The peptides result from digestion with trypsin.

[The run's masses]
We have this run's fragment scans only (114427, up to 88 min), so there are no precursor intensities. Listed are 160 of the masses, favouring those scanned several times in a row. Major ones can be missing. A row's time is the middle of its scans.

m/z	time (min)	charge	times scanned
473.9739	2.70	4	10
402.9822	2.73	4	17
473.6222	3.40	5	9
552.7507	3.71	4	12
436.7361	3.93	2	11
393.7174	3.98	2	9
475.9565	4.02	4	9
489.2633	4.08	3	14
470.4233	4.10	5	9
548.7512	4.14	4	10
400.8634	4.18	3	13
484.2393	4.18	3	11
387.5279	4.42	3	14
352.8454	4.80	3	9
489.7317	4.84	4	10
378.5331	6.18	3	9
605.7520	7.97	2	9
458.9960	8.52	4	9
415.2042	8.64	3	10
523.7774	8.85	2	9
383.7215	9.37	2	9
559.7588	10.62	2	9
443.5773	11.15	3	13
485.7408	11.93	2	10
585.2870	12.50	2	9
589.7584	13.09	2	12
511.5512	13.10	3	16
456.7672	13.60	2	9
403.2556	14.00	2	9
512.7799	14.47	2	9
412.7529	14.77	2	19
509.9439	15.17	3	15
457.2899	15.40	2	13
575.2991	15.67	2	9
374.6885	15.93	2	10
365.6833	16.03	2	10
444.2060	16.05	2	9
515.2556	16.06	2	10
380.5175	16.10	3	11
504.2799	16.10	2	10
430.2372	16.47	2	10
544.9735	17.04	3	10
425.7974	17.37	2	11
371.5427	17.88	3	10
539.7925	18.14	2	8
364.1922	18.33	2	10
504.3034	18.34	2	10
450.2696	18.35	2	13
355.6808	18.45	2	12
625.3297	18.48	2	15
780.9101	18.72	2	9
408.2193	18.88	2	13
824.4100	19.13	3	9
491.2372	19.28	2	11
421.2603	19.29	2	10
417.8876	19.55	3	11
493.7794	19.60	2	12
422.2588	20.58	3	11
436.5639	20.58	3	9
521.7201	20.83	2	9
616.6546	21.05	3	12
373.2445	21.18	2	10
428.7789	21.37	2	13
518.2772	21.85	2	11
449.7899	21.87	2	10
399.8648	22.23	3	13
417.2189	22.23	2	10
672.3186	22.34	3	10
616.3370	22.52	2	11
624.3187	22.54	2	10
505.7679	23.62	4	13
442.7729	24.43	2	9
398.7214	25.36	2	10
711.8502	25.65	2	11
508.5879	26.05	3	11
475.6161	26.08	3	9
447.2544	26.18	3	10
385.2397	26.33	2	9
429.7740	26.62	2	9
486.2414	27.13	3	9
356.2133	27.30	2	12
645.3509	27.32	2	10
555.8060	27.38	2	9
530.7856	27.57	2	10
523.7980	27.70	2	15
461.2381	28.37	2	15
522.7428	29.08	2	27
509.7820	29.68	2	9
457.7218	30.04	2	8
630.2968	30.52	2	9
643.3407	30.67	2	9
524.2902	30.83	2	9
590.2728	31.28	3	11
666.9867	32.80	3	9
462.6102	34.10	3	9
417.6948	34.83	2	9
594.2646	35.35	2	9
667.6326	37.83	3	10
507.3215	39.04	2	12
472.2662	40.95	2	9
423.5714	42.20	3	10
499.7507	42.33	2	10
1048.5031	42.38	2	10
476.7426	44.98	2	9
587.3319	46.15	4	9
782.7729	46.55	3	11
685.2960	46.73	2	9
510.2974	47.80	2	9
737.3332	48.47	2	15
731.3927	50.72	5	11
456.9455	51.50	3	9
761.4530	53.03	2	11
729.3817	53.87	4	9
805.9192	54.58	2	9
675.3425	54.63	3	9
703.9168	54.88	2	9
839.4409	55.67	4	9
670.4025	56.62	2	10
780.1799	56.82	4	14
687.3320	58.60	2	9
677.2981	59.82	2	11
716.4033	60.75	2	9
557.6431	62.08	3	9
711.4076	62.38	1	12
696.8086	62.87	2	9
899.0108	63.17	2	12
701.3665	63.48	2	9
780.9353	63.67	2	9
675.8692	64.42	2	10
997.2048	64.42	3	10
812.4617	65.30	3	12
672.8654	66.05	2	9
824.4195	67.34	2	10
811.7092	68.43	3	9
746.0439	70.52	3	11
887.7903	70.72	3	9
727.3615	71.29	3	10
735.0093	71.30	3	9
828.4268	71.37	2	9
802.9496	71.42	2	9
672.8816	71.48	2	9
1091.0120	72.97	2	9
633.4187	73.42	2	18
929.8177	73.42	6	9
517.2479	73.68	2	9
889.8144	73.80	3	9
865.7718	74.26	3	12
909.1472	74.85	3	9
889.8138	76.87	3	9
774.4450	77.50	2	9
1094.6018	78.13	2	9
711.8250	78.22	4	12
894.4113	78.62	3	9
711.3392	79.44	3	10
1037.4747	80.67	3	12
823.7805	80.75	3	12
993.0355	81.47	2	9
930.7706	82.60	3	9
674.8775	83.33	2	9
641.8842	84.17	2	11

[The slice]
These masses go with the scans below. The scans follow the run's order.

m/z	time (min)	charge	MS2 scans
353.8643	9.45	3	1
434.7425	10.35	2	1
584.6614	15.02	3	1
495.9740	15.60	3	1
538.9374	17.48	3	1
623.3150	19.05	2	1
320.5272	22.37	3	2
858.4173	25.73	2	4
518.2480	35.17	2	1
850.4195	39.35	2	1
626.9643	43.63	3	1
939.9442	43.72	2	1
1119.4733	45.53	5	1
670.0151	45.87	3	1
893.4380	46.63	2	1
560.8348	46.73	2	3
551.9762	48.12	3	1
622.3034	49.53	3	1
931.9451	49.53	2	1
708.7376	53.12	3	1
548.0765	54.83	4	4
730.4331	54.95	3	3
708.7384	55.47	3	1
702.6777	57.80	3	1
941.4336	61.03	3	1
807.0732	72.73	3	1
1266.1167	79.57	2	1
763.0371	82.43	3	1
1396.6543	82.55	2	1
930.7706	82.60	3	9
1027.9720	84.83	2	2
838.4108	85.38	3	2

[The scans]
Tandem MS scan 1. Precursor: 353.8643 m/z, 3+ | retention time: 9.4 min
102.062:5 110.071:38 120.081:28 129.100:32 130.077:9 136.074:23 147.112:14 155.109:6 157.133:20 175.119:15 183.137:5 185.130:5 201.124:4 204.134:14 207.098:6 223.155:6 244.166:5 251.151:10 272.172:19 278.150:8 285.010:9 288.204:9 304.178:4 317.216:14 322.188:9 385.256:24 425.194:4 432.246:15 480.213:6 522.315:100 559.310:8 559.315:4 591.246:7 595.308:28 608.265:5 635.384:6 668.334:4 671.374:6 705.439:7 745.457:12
Proposed sequence: unknown

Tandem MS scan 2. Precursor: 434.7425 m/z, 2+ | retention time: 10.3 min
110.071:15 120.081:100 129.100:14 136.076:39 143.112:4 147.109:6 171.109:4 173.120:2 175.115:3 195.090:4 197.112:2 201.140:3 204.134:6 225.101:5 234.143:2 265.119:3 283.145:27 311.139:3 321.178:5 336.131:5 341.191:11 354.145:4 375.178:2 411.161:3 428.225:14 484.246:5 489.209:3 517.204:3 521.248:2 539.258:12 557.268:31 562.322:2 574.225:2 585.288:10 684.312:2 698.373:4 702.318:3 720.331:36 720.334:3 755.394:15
Proposed sequence: LGITYSSK [0.99]
Assignments: y2 234.143, y3 321.178, y4 484.246, y5 585.288, y6 698.373, y7 755.394, imm. Y 136.076

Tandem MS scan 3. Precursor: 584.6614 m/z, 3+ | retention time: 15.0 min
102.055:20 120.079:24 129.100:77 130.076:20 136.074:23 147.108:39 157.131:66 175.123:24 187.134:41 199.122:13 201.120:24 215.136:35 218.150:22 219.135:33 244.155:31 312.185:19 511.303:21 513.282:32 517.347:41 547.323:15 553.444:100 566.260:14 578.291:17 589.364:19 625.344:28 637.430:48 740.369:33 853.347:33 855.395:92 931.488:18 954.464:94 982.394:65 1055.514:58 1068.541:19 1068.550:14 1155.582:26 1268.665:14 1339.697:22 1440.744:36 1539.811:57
Proposed sequence: IVVTAISHQQGGLTEAK [0.99]
Assignments: y2 218.150, y9 931.488, y10 1068.541, y11 1155.582, y11 2+ 578.291, y12 1268.665, y13 1339.697, y14 1440.744, y15 1539.811, imm. E 102.055

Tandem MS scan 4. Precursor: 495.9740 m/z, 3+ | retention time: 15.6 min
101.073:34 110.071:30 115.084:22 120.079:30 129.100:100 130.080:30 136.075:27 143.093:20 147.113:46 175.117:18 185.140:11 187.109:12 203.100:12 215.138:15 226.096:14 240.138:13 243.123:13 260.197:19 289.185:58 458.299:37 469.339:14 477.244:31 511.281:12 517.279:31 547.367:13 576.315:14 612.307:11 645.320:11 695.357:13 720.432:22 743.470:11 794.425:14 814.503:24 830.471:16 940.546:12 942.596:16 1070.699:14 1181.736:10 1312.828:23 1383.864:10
Proposed sequence: TAIEKKAADALLLK picked at isotope +1 [0.99]
Assignments: y1 147.113, y2 260.197, y7 743.470, y8 814.503, y9 942.596, y10 1070.699, y12 1312.828, y13 1383.864, y4-NH3 469.339, y11-H2O 1181.736

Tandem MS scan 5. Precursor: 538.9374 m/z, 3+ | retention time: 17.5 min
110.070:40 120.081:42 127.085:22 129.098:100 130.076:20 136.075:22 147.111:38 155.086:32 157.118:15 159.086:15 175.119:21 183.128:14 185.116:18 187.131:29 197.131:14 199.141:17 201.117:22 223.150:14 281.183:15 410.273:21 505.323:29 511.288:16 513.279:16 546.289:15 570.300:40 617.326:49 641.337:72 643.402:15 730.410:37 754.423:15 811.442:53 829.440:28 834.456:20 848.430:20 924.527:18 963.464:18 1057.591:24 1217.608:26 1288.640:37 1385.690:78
Proposed sequence: GATPAEDDKLAEELR [0.99]
Assignments: y1 175.119, y4 546.289, y5 617.326, y6 730.410, y10 1217.608, y11 1288.640, y12 1385.690

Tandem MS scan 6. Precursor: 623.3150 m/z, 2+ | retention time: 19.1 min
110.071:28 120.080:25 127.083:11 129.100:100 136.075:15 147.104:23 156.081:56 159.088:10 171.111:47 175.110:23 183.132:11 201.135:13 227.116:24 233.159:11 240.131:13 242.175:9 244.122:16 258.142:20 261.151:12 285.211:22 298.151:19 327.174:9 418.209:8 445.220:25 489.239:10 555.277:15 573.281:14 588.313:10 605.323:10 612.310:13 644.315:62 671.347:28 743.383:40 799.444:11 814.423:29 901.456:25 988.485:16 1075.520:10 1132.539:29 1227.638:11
Proposed sequence: IGSSSAVAQFAAH [0.99]
Assignments: y2 227.116, y3 298.151, y4 445.220, y5 573.281, y6 644.315, y7 743.383, y8 814.423, y9 901.456, y10 988.485, y11 1075.520, y12 1132.539, b2 171.111, b3 258.142, b3-H2O 240.131, internal-AQFA 418.209, imm. H 110.071, imm. F 120.080

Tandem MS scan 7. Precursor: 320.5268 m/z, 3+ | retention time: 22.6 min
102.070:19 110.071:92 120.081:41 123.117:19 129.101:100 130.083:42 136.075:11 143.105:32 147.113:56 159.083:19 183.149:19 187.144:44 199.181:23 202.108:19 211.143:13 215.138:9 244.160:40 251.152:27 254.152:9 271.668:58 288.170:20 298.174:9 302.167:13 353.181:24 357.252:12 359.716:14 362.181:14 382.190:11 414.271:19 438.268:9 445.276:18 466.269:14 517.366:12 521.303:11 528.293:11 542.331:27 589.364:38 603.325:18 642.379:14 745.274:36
Proposed sequence: unassigned

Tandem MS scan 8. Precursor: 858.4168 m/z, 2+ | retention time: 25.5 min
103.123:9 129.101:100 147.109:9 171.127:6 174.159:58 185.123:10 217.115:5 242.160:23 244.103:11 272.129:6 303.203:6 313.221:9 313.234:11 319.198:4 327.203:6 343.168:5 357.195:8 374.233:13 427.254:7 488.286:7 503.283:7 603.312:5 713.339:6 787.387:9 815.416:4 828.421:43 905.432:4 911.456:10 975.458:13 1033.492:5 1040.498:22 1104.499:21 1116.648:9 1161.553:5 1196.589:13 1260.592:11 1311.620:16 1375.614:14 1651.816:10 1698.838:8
Proposed sequence: LAGVDGVEM(+15.99)PQDIAER [0.90]
Assignments: y4 488.286, y5 603.312, y7 828.421, y8 975.458, y9 1104.499, y11 1260.592, y12 1375.614, y8-CH4SO 911.456, y9-CH4SO 1040.498, y11-CH4SO 1196.589, y12-CH4SO 1311.620

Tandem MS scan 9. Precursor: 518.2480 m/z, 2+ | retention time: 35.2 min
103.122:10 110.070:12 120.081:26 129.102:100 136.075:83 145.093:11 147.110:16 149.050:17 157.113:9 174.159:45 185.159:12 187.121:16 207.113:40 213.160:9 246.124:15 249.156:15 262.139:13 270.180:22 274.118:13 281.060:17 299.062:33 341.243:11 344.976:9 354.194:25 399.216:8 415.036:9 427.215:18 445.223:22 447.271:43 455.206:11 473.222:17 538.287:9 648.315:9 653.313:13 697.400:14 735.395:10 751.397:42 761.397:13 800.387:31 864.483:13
Proposed sequence: AYFDYLDK picked at isotope +1 [0.90]
Assignments: y1 147.110, y2 262.139, y4 538.287, y5 653.313, y6 800.387, y1-H2O 129.102, y7-H2O 2+ 473.222, a2 207.113, imm. F 120.081, imm. Y 136.075

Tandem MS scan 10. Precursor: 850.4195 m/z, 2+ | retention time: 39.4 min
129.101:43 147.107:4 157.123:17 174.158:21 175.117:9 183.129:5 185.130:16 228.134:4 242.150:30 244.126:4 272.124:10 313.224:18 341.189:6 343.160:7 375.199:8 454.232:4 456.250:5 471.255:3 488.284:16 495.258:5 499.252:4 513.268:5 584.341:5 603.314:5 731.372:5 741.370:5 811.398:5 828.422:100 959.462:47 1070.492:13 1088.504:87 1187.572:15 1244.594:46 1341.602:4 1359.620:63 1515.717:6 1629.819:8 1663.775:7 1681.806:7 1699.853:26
Against scan 8, this peptide measures about 15.99 Da lighter. The peaks in common include scan 8's y4, y5 and y7. Moved by the same mass: that scan's y8 to 959.462, y9 to 1088.504, y11 to 1244.594, y12 to 1359.620.
Proposed sequence: LAGVDGVEMPQDIAER [0.99]
Assignments: y1 175.117, y3 375.199, y4 488.284, y5 603.314, y6 731.372, y7 828.422, y8 959.462, y9 1088.504, y10 1187.572, y11 1244.594, y12 1359.620, y14 1515.717, b2 185.130, b3 242.150, b5 456.250, b6 513.268, y4-NH3 471.255, y7-NH3 811.398, y9-H2O 1070.492, y12-H2O 1341.602, b6-H2O 495.258, internal-AGV 228.134, internal-GVD 272.124, internal-AGVD 343.160, internal-PQDI 454.232

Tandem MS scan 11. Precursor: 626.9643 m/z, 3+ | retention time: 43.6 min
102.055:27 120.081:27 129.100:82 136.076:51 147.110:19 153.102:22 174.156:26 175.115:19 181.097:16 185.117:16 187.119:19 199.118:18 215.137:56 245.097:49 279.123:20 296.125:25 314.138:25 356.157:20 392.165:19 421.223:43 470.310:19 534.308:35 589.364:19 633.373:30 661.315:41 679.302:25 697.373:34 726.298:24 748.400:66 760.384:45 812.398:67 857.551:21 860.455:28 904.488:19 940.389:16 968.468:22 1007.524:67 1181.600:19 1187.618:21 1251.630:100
Proposed sequence: ELPSEPEEGVDYLVM(+15.99)R [0.90]
Assignments: y3 421.223, y4 534.308, y5 697.373, y6 812.398, y4-CH4SO 470.310, y5-CH4SO 633.373, y6-CH4SO 748.400, y8-CH4SO 904.488, a1 102.055, a2 215.137, internal-PSE-H2O 296.125, internal-PSE 314.138, imm. Y 136.076

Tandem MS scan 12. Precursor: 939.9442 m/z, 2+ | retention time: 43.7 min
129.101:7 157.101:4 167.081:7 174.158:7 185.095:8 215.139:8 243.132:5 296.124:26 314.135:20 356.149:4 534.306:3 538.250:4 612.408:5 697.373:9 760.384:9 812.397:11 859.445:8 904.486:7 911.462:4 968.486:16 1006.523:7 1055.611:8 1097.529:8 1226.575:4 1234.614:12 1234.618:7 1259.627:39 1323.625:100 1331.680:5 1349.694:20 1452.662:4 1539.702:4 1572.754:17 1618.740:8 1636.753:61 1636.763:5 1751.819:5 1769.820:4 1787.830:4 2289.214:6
The same neutral mass as scan 11, at another charge and at about the same time. Recurring here: scan 11's y4, y5 and y6.
Proposed sequence: ELPSEPEEGVDYLVM(+15.99)R [0.99]
Assignments: y4 534.306, y5 697.373, y6 812.397, y7 911.462, y8 968.486, y9 1097.529, y10 1226.575, y11 1323.625, y12 1452.662, y13 1539.702, y14 1636.753, b2 243.132, y8-CH4SO 904.486, y11-CH4SO 1259.627, y14-CH4SO 1572.754, y14-H2O 1618.740, b5-H2O 538.250, a2 215.139, internal-PSE-H2O 296.124, internal-PSE 314.135

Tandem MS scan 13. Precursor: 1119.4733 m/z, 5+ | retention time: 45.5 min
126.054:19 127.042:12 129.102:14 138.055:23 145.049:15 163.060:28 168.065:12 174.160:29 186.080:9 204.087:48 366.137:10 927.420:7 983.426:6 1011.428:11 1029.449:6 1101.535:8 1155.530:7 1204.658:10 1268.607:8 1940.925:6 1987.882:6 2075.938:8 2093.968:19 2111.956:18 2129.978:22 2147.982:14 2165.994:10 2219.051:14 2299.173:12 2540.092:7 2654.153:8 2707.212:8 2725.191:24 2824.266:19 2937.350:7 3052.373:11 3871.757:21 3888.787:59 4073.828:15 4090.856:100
Proposed sequence: none found

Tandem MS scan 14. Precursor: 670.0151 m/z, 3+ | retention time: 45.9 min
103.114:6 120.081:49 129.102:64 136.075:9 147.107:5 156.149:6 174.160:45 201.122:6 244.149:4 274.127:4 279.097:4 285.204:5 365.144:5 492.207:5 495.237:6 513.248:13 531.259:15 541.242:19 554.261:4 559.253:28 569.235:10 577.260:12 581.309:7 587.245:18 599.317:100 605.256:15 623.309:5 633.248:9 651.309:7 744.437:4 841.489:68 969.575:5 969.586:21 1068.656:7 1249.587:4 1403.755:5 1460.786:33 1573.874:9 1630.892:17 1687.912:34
Proposed sequence: N(+0.98)GFGGIGGDYVKPTALANVR picked at isotope +1 [0.90]
Assignments: y7 744.437, y8 841.489, y9 969.586, y10 1068.656, y13 1403.755, y14 1460.786, y15 1573.874, y16 1630.892, y17 1687.912, b7-NH3 587.245, internal-DY 279.097, imm. F 120.081, imm. Y 136.075

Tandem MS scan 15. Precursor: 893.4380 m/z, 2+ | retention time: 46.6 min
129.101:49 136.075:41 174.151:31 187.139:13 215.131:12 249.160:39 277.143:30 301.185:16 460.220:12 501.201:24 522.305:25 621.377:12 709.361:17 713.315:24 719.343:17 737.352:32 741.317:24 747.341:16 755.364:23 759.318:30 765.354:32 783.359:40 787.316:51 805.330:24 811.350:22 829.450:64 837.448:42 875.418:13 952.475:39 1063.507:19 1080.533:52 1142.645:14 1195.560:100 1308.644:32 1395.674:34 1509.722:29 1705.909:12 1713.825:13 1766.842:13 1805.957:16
Proposed sequence: IYNSLDQDSEVSLFR [0.99]
Assignments: y4 522.305, y5 621.377, y7 837.448, y8 952.475, y9 1080.533, y10 1195.560, y11 1308.644, y12 1395.674, y13 1509.722, y13 2+ 755.364, y9-NH3 1063.507, b4-H2O 460.220, a2 249.160, imm. Y 136.075

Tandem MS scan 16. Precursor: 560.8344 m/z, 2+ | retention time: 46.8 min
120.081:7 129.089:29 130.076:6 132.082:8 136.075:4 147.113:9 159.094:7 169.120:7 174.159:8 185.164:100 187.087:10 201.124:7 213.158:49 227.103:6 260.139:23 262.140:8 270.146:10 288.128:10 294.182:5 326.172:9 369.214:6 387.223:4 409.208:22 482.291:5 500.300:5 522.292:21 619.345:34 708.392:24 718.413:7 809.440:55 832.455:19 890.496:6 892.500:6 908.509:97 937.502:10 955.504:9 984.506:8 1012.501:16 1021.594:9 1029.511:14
Proposed sequence: VIVTSVLFDK [0.99]
Assignments: y1 147.113, y2 262.140, y3 409.208, y4 522.292, y6 708.392, y7 809.440, y8 908.509, y9 1021.594, b2 213.158, y8-H2O 890.496, a2 185.164, internal-VT 201.124, internal-VTSV 387.223, imm. F 120.081

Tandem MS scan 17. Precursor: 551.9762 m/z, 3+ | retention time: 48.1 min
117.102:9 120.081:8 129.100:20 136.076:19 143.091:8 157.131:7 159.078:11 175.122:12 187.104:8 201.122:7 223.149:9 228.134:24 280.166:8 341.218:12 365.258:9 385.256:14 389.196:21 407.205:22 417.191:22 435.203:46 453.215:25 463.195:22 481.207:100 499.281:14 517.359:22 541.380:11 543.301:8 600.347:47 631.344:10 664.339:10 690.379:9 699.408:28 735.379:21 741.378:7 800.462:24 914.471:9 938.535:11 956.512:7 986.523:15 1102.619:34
Proposed sequence: VQIVADDLTVTNPLR [0.99]
Assignments: y3 385.256, y5 600.347, y6 699.408, y7 800.462, b2 228.134, b3 341.218, b7 741.378

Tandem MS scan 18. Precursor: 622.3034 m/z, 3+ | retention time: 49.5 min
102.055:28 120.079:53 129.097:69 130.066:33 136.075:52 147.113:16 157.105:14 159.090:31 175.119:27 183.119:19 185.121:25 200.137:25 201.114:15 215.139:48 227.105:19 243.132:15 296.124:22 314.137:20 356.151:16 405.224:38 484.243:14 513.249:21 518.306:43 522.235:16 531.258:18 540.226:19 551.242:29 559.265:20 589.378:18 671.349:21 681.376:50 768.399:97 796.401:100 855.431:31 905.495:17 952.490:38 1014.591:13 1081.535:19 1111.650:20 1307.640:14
Proposed sequence: ELPSEPEEGVDYLVMR picked at isotope +2 [0.99]
Assignments: y1 175.119, y3 405.224, y4 518.306, y5 681.376, y6 796.401, y8 952.490, y9 1081.535, y11 1307.640, b2 243.132, a1 102.055, a2 215.139, internal-PSE-H2O 296.124, internal-PSE 314.137, internal-PSEPE 540.226, imm. Y 136.075

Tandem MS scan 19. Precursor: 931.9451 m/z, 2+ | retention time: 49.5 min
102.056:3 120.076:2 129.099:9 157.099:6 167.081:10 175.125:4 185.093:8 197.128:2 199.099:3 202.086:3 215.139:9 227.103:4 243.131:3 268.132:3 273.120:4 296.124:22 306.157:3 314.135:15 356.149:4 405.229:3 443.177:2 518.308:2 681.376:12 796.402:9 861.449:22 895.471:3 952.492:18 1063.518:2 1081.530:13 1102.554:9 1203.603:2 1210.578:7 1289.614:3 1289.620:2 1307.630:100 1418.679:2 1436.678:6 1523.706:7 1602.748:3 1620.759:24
Against scan 11, this peptide measures about 16.00 Da lighter. Shifted by that mass: scan 11's y3 to 405.229, y4 to 518.308, y5 to 681.376, y6 to 796.402.
Proposed sequence: ELPSEPEEGVDYLVMR [0.99]
Assignments: y2 306.157, y3 405.229, y4 518.308, y5 681.376, y6 796.402, y7 895.471, y8 952.492, y9 1081.530, y10 1210.578, y11 1307.630, y12 1436.678, y13 1523.706, y14 1620.759, b2 243.131, y9-H2O 1063.518, y11-H2O 1289.620, y14-H2O 1602.748, a1 102.056, a2 215.139, internal-GV 157.099, internal-PS-H2O 167.081, internal-PS 185.093, internal-EP 227.103, internal-PSE-H2O 296.124, internal-PSE 314.135, internal-SEPE 443.177

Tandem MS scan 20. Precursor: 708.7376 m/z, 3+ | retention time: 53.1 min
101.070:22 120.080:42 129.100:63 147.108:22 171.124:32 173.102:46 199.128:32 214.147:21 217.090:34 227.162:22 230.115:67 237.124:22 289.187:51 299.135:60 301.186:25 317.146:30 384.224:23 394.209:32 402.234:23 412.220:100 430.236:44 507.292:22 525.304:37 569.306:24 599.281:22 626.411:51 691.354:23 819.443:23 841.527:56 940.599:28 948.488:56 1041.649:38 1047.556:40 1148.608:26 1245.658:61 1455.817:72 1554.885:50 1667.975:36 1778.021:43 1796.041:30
Proposed sequence: TAGVQIVADDLTVTNPLRIK [0.90]
Assignments: y7 841.527, y8 940.599, y9 1041.649, y13 1455.817, y14 1554.885, y15 1667.975, y16 1796.041, b3 230.115, y16-H2O 1778.021, internal-VTNP 412.220, imm. Q 101.070

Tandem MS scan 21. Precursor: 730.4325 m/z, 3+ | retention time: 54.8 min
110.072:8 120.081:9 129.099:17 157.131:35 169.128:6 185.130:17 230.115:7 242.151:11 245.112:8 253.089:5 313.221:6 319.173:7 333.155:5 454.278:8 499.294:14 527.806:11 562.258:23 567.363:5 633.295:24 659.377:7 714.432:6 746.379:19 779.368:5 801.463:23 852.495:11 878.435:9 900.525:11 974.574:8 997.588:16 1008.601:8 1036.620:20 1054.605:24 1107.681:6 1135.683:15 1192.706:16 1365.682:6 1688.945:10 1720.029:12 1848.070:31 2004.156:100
Proposed sequence: ALGVETRPVLVGPVSFLHLGK [0.99]
Assignments: y4 454.278, y5 567.363, y6 714.432, y7 801.463, y8 900.525, y9 997.588, y9 2+ 499.294, y10 1054.605, y10 2+ 527.806, y16 1720.029, y18 2+ 974.574, b2 185.130, b3 242.151, b10 1036.620, b11 1135.683, b12 1192.706, a2 157.131, imm. H 110.072, imm. F 120.081

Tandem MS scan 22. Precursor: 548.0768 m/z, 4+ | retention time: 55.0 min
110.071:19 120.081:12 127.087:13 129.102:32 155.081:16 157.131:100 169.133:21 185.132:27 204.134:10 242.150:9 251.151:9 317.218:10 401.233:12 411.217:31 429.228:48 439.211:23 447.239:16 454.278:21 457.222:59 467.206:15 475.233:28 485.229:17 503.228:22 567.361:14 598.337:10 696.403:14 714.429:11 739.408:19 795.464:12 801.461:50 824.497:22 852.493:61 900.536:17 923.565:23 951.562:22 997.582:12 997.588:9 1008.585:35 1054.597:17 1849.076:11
Same neutral mass as scan 21, at another charge and at about the same time. The peaks in common include that scan's b3, y4, y5, y6, y7, y8, y9 and y10.
Proposed sequence: ALGVETRPVLVGPVSFLHLGK [0.99]
Assignments: y2 204.134, y3 317.218, y4 454.278, y5 567.361, y6 714.429, y7 801.461, y7 2+ 401.233, y8 900.536, y9 997.582, y10 1054.597, y17 1849.076, b3 242.150, y1-H2O 129.102, a2 157.131, imm. H 110.071, imm. F 120.081

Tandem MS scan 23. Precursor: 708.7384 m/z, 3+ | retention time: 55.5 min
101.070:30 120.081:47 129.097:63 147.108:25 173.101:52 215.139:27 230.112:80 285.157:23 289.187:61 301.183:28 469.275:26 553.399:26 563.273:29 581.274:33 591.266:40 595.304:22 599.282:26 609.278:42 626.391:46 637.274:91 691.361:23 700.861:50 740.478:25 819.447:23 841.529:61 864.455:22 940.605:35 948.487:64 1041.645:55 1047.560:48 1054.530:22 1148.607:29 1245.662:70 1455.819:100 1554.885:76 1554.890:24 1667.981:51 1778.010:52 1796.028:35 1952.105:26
Same precursor as scan 20, but 2 min later. Shared peaks include scan 20's b3, y7, y8, y9, y13, y14, y15 and y16.
Proposed sequence: TAGVQIVADDLTVTNPLRIK [0.99]
Assignments: y6 740.478, y7 841.529, y8 940.605, y9 1041.645, y13 1455.819, y14 1554.885, y15 1667.981, y16 1796.028, y18 1952.105, b3 230.112, y16-H2O 1778.010, internal-GVQ 285.157, imm. Q 101.070

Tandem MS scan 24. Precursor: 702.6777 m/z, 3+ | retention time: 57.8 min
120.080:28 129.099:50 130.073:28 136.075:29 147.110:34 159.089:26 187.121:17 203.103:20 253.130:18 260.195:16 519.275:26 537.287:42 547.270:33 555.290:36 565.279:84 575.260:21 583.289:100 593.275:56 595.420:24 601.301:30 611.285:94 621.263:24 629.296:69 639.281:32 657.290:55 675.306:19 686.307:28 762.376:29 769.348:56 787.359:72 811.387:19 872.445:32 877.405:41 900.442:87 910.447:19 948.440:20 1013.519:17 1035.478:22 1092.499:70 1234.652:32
Proposed sequence: GRDDLETLLGSADSNDWIK picked at isotope +1 [0.99]
Assignments: y1 147.110, y2 260.195, y6 762.376, y7 877.405, y8 948.440, y9 1035.478, y10 1092.499, b6 686.307, b7 787.359, b8 900.442, b9 1013.519, b7-H2O 769.348, a8 872.445, imm. W 159.089

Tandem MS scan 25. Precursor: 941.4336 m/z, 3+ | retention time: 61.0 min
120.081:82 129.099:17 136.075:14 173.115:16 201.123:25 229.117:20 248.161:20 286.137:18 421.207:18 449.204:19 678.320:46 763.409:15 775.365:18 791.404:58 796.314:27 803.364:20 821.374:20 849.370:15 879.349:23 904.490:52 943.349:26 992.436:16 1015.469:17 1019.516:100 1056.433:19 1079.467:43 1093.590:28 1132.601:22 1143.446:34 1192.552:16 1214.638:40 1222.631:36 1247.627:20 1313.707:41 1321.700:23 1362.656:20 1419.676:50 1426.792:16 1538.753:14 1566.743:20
Proposed sequence: RTEYQLLDIDDGFLSLM(+15.99)NM(+15.99)DGDTK [0.99]
Assignments: y2 248.161, y7 796.314, y8 943.349, y9 1056.433, b5 678.320, b6 791.404, b7 904.490, b8 1019.516, b9 1132.601, b10 1247.627, b11 1362.656, b12 1419.676, b13 1566.743, y8-CH4SO 879.349, y9-CH4SO 992.436, y10-CH4SO 1079.467, y11-CH4SO 1192.552, b13-NH3 2+ 775.365, a6 763.409, a13 1538.753, internal-LS 201.123, internal-LD 229.117, imm. F 120.081, imm. Y 136.075

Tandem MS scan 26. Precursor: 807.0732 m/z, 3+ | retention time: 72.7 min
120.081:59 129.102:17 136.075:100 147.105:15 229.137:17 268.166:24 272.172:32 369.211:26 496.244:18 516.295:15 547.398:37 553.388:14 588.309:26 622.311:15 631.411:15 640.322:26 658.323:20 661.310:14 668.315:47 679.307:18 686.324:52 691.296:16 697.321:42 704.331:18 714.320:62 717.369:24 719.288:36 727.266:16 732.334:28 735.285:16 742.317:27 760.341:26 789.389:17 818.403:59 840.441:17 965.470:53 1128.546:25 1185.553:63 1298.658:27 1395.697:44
Proposed sequence: QADVVLMTYPLGYFTETSQPR picked at isotope +3 [0.90]
Assignments: y2 272.172, y5 588.309, y7 818.403, y8 965.470, y9 1128.546, y10 1185.553, y11 1298.658, y12 1395.697, b5-NH3 496.244, b8-H2O 840.441, internal-PLG 268.166, imm. F 120.081, imm. Y 136.075

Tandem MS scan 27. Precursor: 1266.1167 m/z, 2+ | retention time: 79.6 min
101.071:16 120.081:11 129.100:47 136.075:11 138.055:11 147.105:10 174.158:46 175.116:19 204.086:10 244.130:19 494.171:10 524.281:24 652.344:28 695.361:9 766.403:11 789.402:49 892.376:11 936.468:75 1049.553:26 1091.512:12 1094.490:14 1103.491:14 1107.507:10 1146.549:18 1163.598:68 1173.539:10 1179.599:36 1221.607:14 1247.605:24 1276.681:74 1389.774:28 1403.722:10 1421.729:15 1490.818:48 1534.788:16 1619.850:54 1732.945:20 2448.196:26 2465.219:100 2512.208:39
Proposed sequence: MSQM(+15.99)ESSIETIINIFHQYSVR picked at isotope +2 [0.80] or M(+15.99)SQMESSIETIINIFHQYSVR picked at isotope +2 [0.20]
Too few site-determining ions to place the modification firmly.
Assignments for the first candidate: y1 175.116, y4 524.281, y5 652.344, y6 789.402, y7 936.468, y8 1049.553, y9 1163.598, y10 1276.681, y11 1389.774, y12 1490.818, y13 1619.850, y14 1732.945, b4 494.171, y9-NH3 1146.549, imm. Q 101.071, imm. F 120.081, imm. Y 136.075

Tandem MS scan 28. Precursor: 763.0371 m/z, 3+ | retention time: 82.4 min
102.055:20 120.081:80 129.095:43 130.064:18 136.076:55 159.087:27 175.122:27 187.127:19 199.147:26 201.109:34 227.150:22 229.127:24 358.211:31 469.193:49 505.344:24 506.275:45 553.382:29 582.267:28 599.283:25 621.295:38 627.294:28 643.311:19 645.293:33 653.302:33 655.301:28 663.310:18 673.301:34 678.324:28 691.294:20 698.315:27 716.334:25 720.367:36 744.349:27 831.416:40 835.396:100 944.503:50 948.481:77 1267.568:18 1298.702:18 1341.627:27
Proposed sequence: YFAEAIAEASDGLLDVDSPFR picked at isotope +1 [0.90]
Assignments: y1 175.122, y4 506.275, y5 621.295, y6 720.367, y7 835.396, y8 948.481, b5 582.267, imm. E 102.055, imm. F 120.081, imm. Y 136.076

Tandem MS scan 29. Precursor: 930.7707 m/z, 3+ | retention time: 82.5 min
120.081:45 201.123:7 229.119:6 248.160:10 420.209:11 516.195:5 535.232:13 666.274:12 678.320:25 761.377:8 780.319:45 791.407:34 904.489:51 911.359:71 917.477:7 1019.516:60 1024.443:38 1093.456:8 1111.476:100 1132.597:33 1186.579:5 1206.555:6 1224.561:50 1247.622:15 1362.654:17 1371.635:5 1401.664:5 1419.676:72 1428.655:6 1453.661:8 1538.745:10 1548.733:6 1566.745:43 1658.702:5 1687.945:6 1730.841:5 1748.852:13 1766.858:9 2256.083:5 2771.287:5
Against scan 25, the neutral mass is about 31.99 Da lighter. Shared peaks include that scan's b7, b8, b9, b10, b11, b12, b13 and y2. Shifted by that mass: that scan's y8 to 911.359, y9 to 1024.443.
Proposed sequence: RTEYQLLDIDDGFLSLMNMDGDTK [0.99]
Assignments: y2 248.160, y4 420.209, y5 535.232, y6 666.274, y7 780.319, y8 911.359, y9 1024.443, y10 1111.476, y11 1224.561, y12 1371.635, y13 1428.655, y15 1658.702, b5 678.320, b6 791.407, b7 904.489, b8 1019.516, b9 1132.597, b10 1247.622, b11 1362.654, b12 1419.676, b13 1566.745, b15 1766.858, b19 2256.083, y10-H2O 1093.456, y11-H2O 1206.555, b12-H2O 1401.664, b13-H2O 1548.733, b15-H2O 1748.852, a13 1538.745, internal-LS 201.123, internal-LD 229.119, imm. F 120.081

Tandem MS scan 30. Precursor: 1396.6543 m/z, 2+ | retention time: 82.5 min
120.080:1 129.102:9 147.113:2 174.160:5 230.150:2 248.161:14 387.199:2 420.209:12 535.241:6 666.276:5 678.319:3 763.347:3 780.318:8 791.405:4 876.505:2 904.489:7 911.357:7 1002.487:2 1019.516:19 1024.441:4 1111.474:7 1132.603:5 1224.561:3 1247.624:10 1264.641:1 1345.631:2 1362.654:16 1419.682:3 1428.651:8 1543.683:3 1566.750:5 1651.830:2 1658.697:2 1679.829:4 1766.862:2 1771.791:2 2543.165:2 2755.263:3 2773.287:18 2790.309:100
Proposed sequence: RTEYQLLDIDDGFLSLMNMDGDTK picked at isotope +2 [0.99]
Assignments: y1 147.113, y2 248.161, y4 420.209, y5 535.241, y6 666.276, y7 780.318, y8 911.357, y9 1024.441, y10 1111.474, y11 1224.561, y13 1428.651, y14 1543.683, y15 1658.697, y16 1771.791, b3 387.199, b5 678.319, b6 791.405, b7 904.489, b8 1019.516, b9 1132.603, b10 1247.624, b11 1362.654, b12 1419.682, b13 1566.750, b14 1679.829, b15 1766.862, b22 2543.165, y1-H2O 129.102, y2-H2O 230.150, b8-NH3 1002.487, b11-NH3 1345.631, a14 1651.830, parent 2790.309, imm. F 120.080

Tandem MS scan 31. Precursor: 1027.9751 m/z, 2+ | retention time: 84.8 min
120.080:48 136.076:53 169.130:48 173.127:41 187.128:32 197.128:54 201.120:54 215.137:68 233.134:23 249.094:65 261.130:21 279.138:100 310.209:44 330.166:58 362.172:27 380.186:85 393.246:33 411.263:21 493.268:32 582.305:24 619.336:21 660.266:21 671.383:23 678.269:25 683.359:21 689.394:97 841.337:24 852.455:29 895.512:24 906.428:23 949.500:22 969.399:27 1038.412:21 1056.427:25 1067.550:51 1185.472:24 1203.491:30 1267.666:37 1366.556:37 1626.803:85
Proposed sequence: FGDSAAEYQSFYPVLTM(+15.99)L [0.99]
Assignments: y2 279.138, y3 380.186, y4 493.268, y6 689.394, y7 852.455, b7 678.269, b8 841.337, b9 969.399, b10 1056.427, b11 1203.491, b12 1366.556, y2-CH4SO 215.137, y3-H2O 362.172, y6-H2O 671.383, b7-H2O 660.266, b10-H2O 1038.412, b11-H2O 1185.472, internal-PV 197.128, internal-PVLT 411.263, imm. F 120.080, imm. Y 136.076

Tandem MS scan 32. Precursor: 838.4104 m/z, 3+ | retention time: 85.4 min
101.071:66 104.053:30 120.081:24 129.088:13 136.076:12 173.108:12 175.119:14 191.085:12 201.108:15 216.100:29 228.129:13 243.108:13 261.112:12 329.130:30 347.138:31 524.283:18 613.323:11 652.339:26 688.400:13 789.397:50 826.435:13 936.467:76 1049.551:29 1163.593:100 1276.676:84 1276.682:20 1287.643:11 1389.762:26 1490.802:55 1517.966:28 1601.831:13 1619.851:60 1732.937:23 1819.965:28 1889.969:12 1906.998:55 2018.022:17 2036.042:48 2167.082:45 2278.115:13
Proposed sequence: MSQMESSIETIINIFHQYSVR [0.99]
Assignments: y1 175.119, y4 524.283, y5 652.339, y6 789.397, y7 936.467, y8 1049.551, y9 1163.593, y10 1276.682, y11 1389.762, y12 1490.802, y13 1619.851, y14 1732.937, y15 1819.965, y16 1906.998, y17 2036.042, y18 2167.082, b3 347.138, y13-H2O 1601.831, y16-NH3 1889.969, y17-H2O 2018.022, y19-NH3 2278.115, b3-H2O 329.130, a2 191.085, internal-SQ 216.100, imm. Q 101.071, imm. M 104.053, imm. F 120.081, imm. Y 136.076

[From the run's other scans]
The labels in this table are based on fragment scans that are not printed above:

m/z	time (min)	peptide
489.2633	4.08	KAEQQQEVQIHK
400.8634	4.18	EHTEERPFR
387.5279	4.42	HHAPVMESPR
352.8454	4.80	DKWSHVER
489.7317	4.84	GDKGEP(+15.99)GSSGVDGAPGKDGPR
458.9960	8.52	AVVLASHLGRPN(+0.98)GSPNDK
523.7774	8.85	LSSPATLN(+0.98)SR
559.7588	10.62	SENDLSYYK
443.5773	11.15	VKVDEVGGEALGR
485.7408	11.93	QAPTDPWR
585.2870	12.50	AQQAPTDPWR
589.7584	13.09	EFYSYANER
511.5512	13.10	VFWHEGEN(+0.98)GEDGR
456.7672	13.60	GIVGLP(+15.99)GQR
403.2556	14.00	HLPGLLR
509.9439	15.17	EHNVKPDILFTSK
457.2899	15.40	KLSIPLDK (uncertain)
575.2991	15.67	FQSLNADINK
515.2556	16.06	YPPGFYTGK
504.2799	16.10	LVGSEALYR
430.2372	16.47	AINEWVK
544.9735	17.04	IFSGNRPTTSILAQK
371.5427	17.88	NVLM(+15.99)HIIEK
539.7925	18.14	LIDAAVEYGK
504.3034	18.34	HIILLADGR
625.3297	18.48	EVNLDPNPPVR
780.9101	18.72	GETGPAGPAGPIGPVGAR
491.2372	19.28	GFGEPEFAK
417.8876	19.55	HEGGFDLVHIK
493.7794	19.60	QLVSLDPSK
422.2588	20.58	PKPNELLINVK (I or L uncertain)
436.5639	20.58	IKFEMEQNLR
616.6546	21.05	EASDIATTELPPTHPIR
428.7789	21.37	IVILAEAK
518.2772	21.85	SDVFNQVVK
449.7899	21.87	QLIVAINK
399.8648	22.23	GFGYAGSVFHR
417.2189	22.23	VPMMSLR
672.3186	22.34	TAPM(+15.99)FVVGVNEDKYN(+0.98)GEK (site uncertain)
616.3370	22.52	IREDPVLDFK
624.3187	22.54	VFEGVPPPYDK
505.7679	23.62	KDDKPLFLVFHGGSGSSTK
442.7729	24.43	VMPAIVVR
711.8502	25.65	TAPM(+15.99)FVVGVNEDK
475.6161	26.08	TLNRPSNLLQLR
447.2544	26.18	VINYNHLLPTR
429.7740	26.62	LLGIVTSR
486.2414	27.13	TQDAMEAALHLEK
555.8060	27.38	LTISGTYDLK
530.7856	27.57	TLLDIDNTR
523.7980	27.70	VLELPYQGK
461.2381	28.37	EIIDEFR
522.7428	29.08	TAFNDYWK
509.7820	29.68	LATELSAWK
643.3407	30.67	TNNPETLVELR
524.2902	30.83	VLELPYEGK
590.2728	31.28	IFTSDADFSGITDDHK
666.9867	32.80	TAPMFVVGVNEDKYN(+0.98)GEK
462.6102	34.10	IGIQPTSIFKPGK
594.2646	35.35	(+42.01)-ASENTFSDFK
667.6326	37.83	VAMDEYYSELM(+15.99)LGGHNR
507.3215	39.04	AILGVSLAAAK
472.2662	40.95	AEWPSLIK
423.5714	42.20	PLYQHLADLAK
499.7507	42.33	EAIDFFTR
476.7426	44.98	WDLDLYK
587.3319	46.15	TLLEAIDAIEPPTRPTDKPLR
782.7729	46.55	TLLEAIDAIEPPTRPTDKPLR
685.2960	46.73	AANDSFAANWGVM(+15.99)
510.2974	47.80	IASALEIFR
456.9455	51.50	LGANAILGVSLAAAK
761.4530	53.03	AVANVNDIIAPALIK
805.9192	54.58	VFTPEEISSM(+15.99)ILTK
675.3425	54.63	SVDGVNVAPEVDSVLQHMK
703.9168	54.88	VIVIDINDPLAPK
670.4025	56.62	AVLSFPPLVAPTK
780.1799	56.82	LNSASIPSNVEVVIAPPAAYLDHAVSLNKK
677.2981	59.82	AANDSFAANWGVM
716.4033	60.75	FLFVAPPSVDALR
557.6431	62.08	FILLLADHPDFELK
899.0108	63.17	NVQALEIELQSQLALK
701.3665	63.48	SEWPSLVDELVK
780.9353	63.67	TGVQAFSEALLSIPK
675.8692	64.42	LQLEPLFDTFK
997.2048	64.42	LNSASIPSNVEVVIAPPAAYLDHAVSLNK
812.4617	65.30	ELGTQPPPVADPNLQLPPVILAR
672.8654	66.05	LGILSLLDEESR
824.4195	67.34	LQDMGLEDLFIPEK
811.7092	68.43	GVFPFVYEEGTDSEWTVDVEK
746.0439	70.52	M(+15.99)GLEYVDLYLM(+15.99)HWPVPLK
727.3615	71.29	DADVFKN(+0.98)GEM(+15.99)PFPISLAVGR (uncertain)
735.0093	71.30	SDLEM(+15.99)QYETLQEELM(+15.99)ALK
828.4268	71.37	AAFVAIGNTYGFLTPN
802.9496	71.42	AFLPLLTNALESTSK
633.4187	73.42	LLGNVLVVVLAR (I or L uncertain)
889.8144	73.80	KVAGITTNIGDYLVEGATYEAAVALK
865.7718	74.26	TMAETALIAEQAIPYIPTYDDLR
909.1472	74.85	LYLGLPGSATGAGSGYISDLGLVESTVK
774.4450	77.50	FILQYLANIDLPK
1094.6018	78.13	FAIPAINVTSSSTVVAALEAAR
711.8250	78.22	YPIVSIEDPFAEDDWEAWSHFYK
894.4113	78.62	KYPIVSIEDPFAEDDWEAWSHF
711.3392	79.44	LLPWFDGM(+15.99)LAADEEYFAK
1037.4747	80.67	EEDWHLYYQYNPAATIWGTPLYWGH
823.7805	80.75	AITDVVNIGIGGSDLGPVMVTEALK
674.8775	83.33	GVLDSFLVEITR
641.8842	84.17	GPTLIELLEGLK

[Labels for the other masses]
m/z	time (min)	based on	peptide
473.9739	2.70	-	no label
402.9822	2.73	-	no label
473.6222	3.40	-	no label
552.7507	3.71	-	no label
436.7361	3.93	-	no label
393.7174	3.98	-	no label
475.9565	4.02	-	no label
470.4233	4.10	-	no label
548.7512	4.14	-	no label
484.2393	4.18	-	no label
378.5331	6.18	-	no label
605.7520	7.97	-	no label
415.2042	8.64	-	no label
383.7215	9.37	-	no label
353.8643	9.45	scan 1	no label
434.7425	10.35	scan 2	LGITYSSK
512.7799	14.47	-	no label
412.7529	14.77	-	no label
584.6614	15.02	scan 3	IVVTAISHQQGGLTEAK
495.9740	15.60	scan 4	TAIEKKAADALLLK picked at isotope +1
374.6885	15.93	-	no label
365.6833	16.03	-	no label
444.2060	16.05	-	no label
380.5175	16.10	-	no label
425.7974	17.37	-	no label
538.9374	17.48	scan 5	GATPAEDDKLAEELR
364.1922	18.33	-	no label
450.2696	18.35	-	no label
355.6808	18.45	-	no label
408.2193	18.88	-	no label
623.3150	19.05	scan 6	IGSSSAVAQFAAH
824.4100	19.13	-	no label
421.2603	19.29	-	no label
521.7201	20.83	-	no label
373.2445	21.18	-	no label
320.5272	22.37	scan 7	no label
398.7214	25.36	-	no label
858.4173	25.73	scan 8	LAGVDGVEM(+15.99)PQDIAER
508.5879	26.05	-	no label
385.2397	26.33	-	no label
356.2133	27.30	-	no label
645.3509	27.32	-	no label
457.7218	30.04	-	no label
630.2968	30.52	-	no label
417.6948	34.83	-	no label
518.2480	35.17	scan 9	AYFDYLDK picked at isotope +1
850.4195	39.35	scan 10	LAGVDGVEMPQDIAER
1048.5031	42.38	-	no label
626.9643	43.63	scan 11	ELPSEPEEGVDYLVM(+15.99)R
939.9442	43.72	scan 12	ELPSEPEEGVDYLVM(+15.99)R
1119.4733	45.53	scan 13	no label
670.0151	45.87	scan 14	N(+0.98)GFGGIGGDYVKPTALANVR picked at isotope +1
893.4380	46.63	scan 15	IYNSLDQDSEVSLFR
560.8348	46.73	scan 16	VIVTSVLFDK
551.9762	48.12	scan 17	VQIVADDLTVTNPLR
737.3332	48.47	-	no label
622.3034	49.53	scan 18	ELPSEPEEGVDYLVMR picked at isotope +2
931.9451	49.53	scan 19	ELPSEPEEGVDYLVMR
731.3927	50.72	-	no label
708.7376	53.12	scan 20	TAGVQIVADDLTVTNPLRIK
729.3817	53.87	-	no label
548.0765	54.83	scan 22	ALGVETRPVLVGPVSFLHLGK
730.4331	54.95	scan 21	ALGVETRPVLVGPVSFLHLGK
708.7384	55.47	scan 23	TAGVQIVADDLTVTNPLRIK
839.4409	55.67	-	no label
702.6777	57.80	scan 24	GRDDLETLLGSADSNDWIK picked at isotope +1
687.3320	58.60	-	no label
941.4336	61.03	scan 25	RTEYQLLDIDDGFLSLM(+15.99)NM(+15.99)DGDTK
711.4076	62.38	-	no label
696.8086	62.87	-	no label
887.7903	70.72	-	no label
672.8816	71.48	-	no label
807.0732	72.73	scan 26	QADVVLMTYPLGYFTETSQPR picked at isotope +3
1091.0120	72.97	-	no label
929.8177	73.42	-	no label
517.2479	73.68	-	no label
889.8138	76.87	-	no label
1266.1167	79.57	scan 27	MSQM(+15.99)ESSIETIINIFHQYSVR picked at isotope +2 (site uncertain)
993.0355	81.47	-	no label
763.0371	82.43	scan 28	YFAEAIAEASDGLLDVDSPFR picked at isotope +1
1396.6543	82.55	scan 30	RTEYQLLDIDDGFLSLMNMDGDTK picked at isotope +2
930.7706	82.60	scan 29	RTEYQLLDIDDGFLSLMNMDGDTK
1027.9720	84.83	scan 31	FGDSAAEYQSFYPVLTM(+15.99)L
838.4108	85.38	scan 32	MSQMESSIETIINIFHQYSVR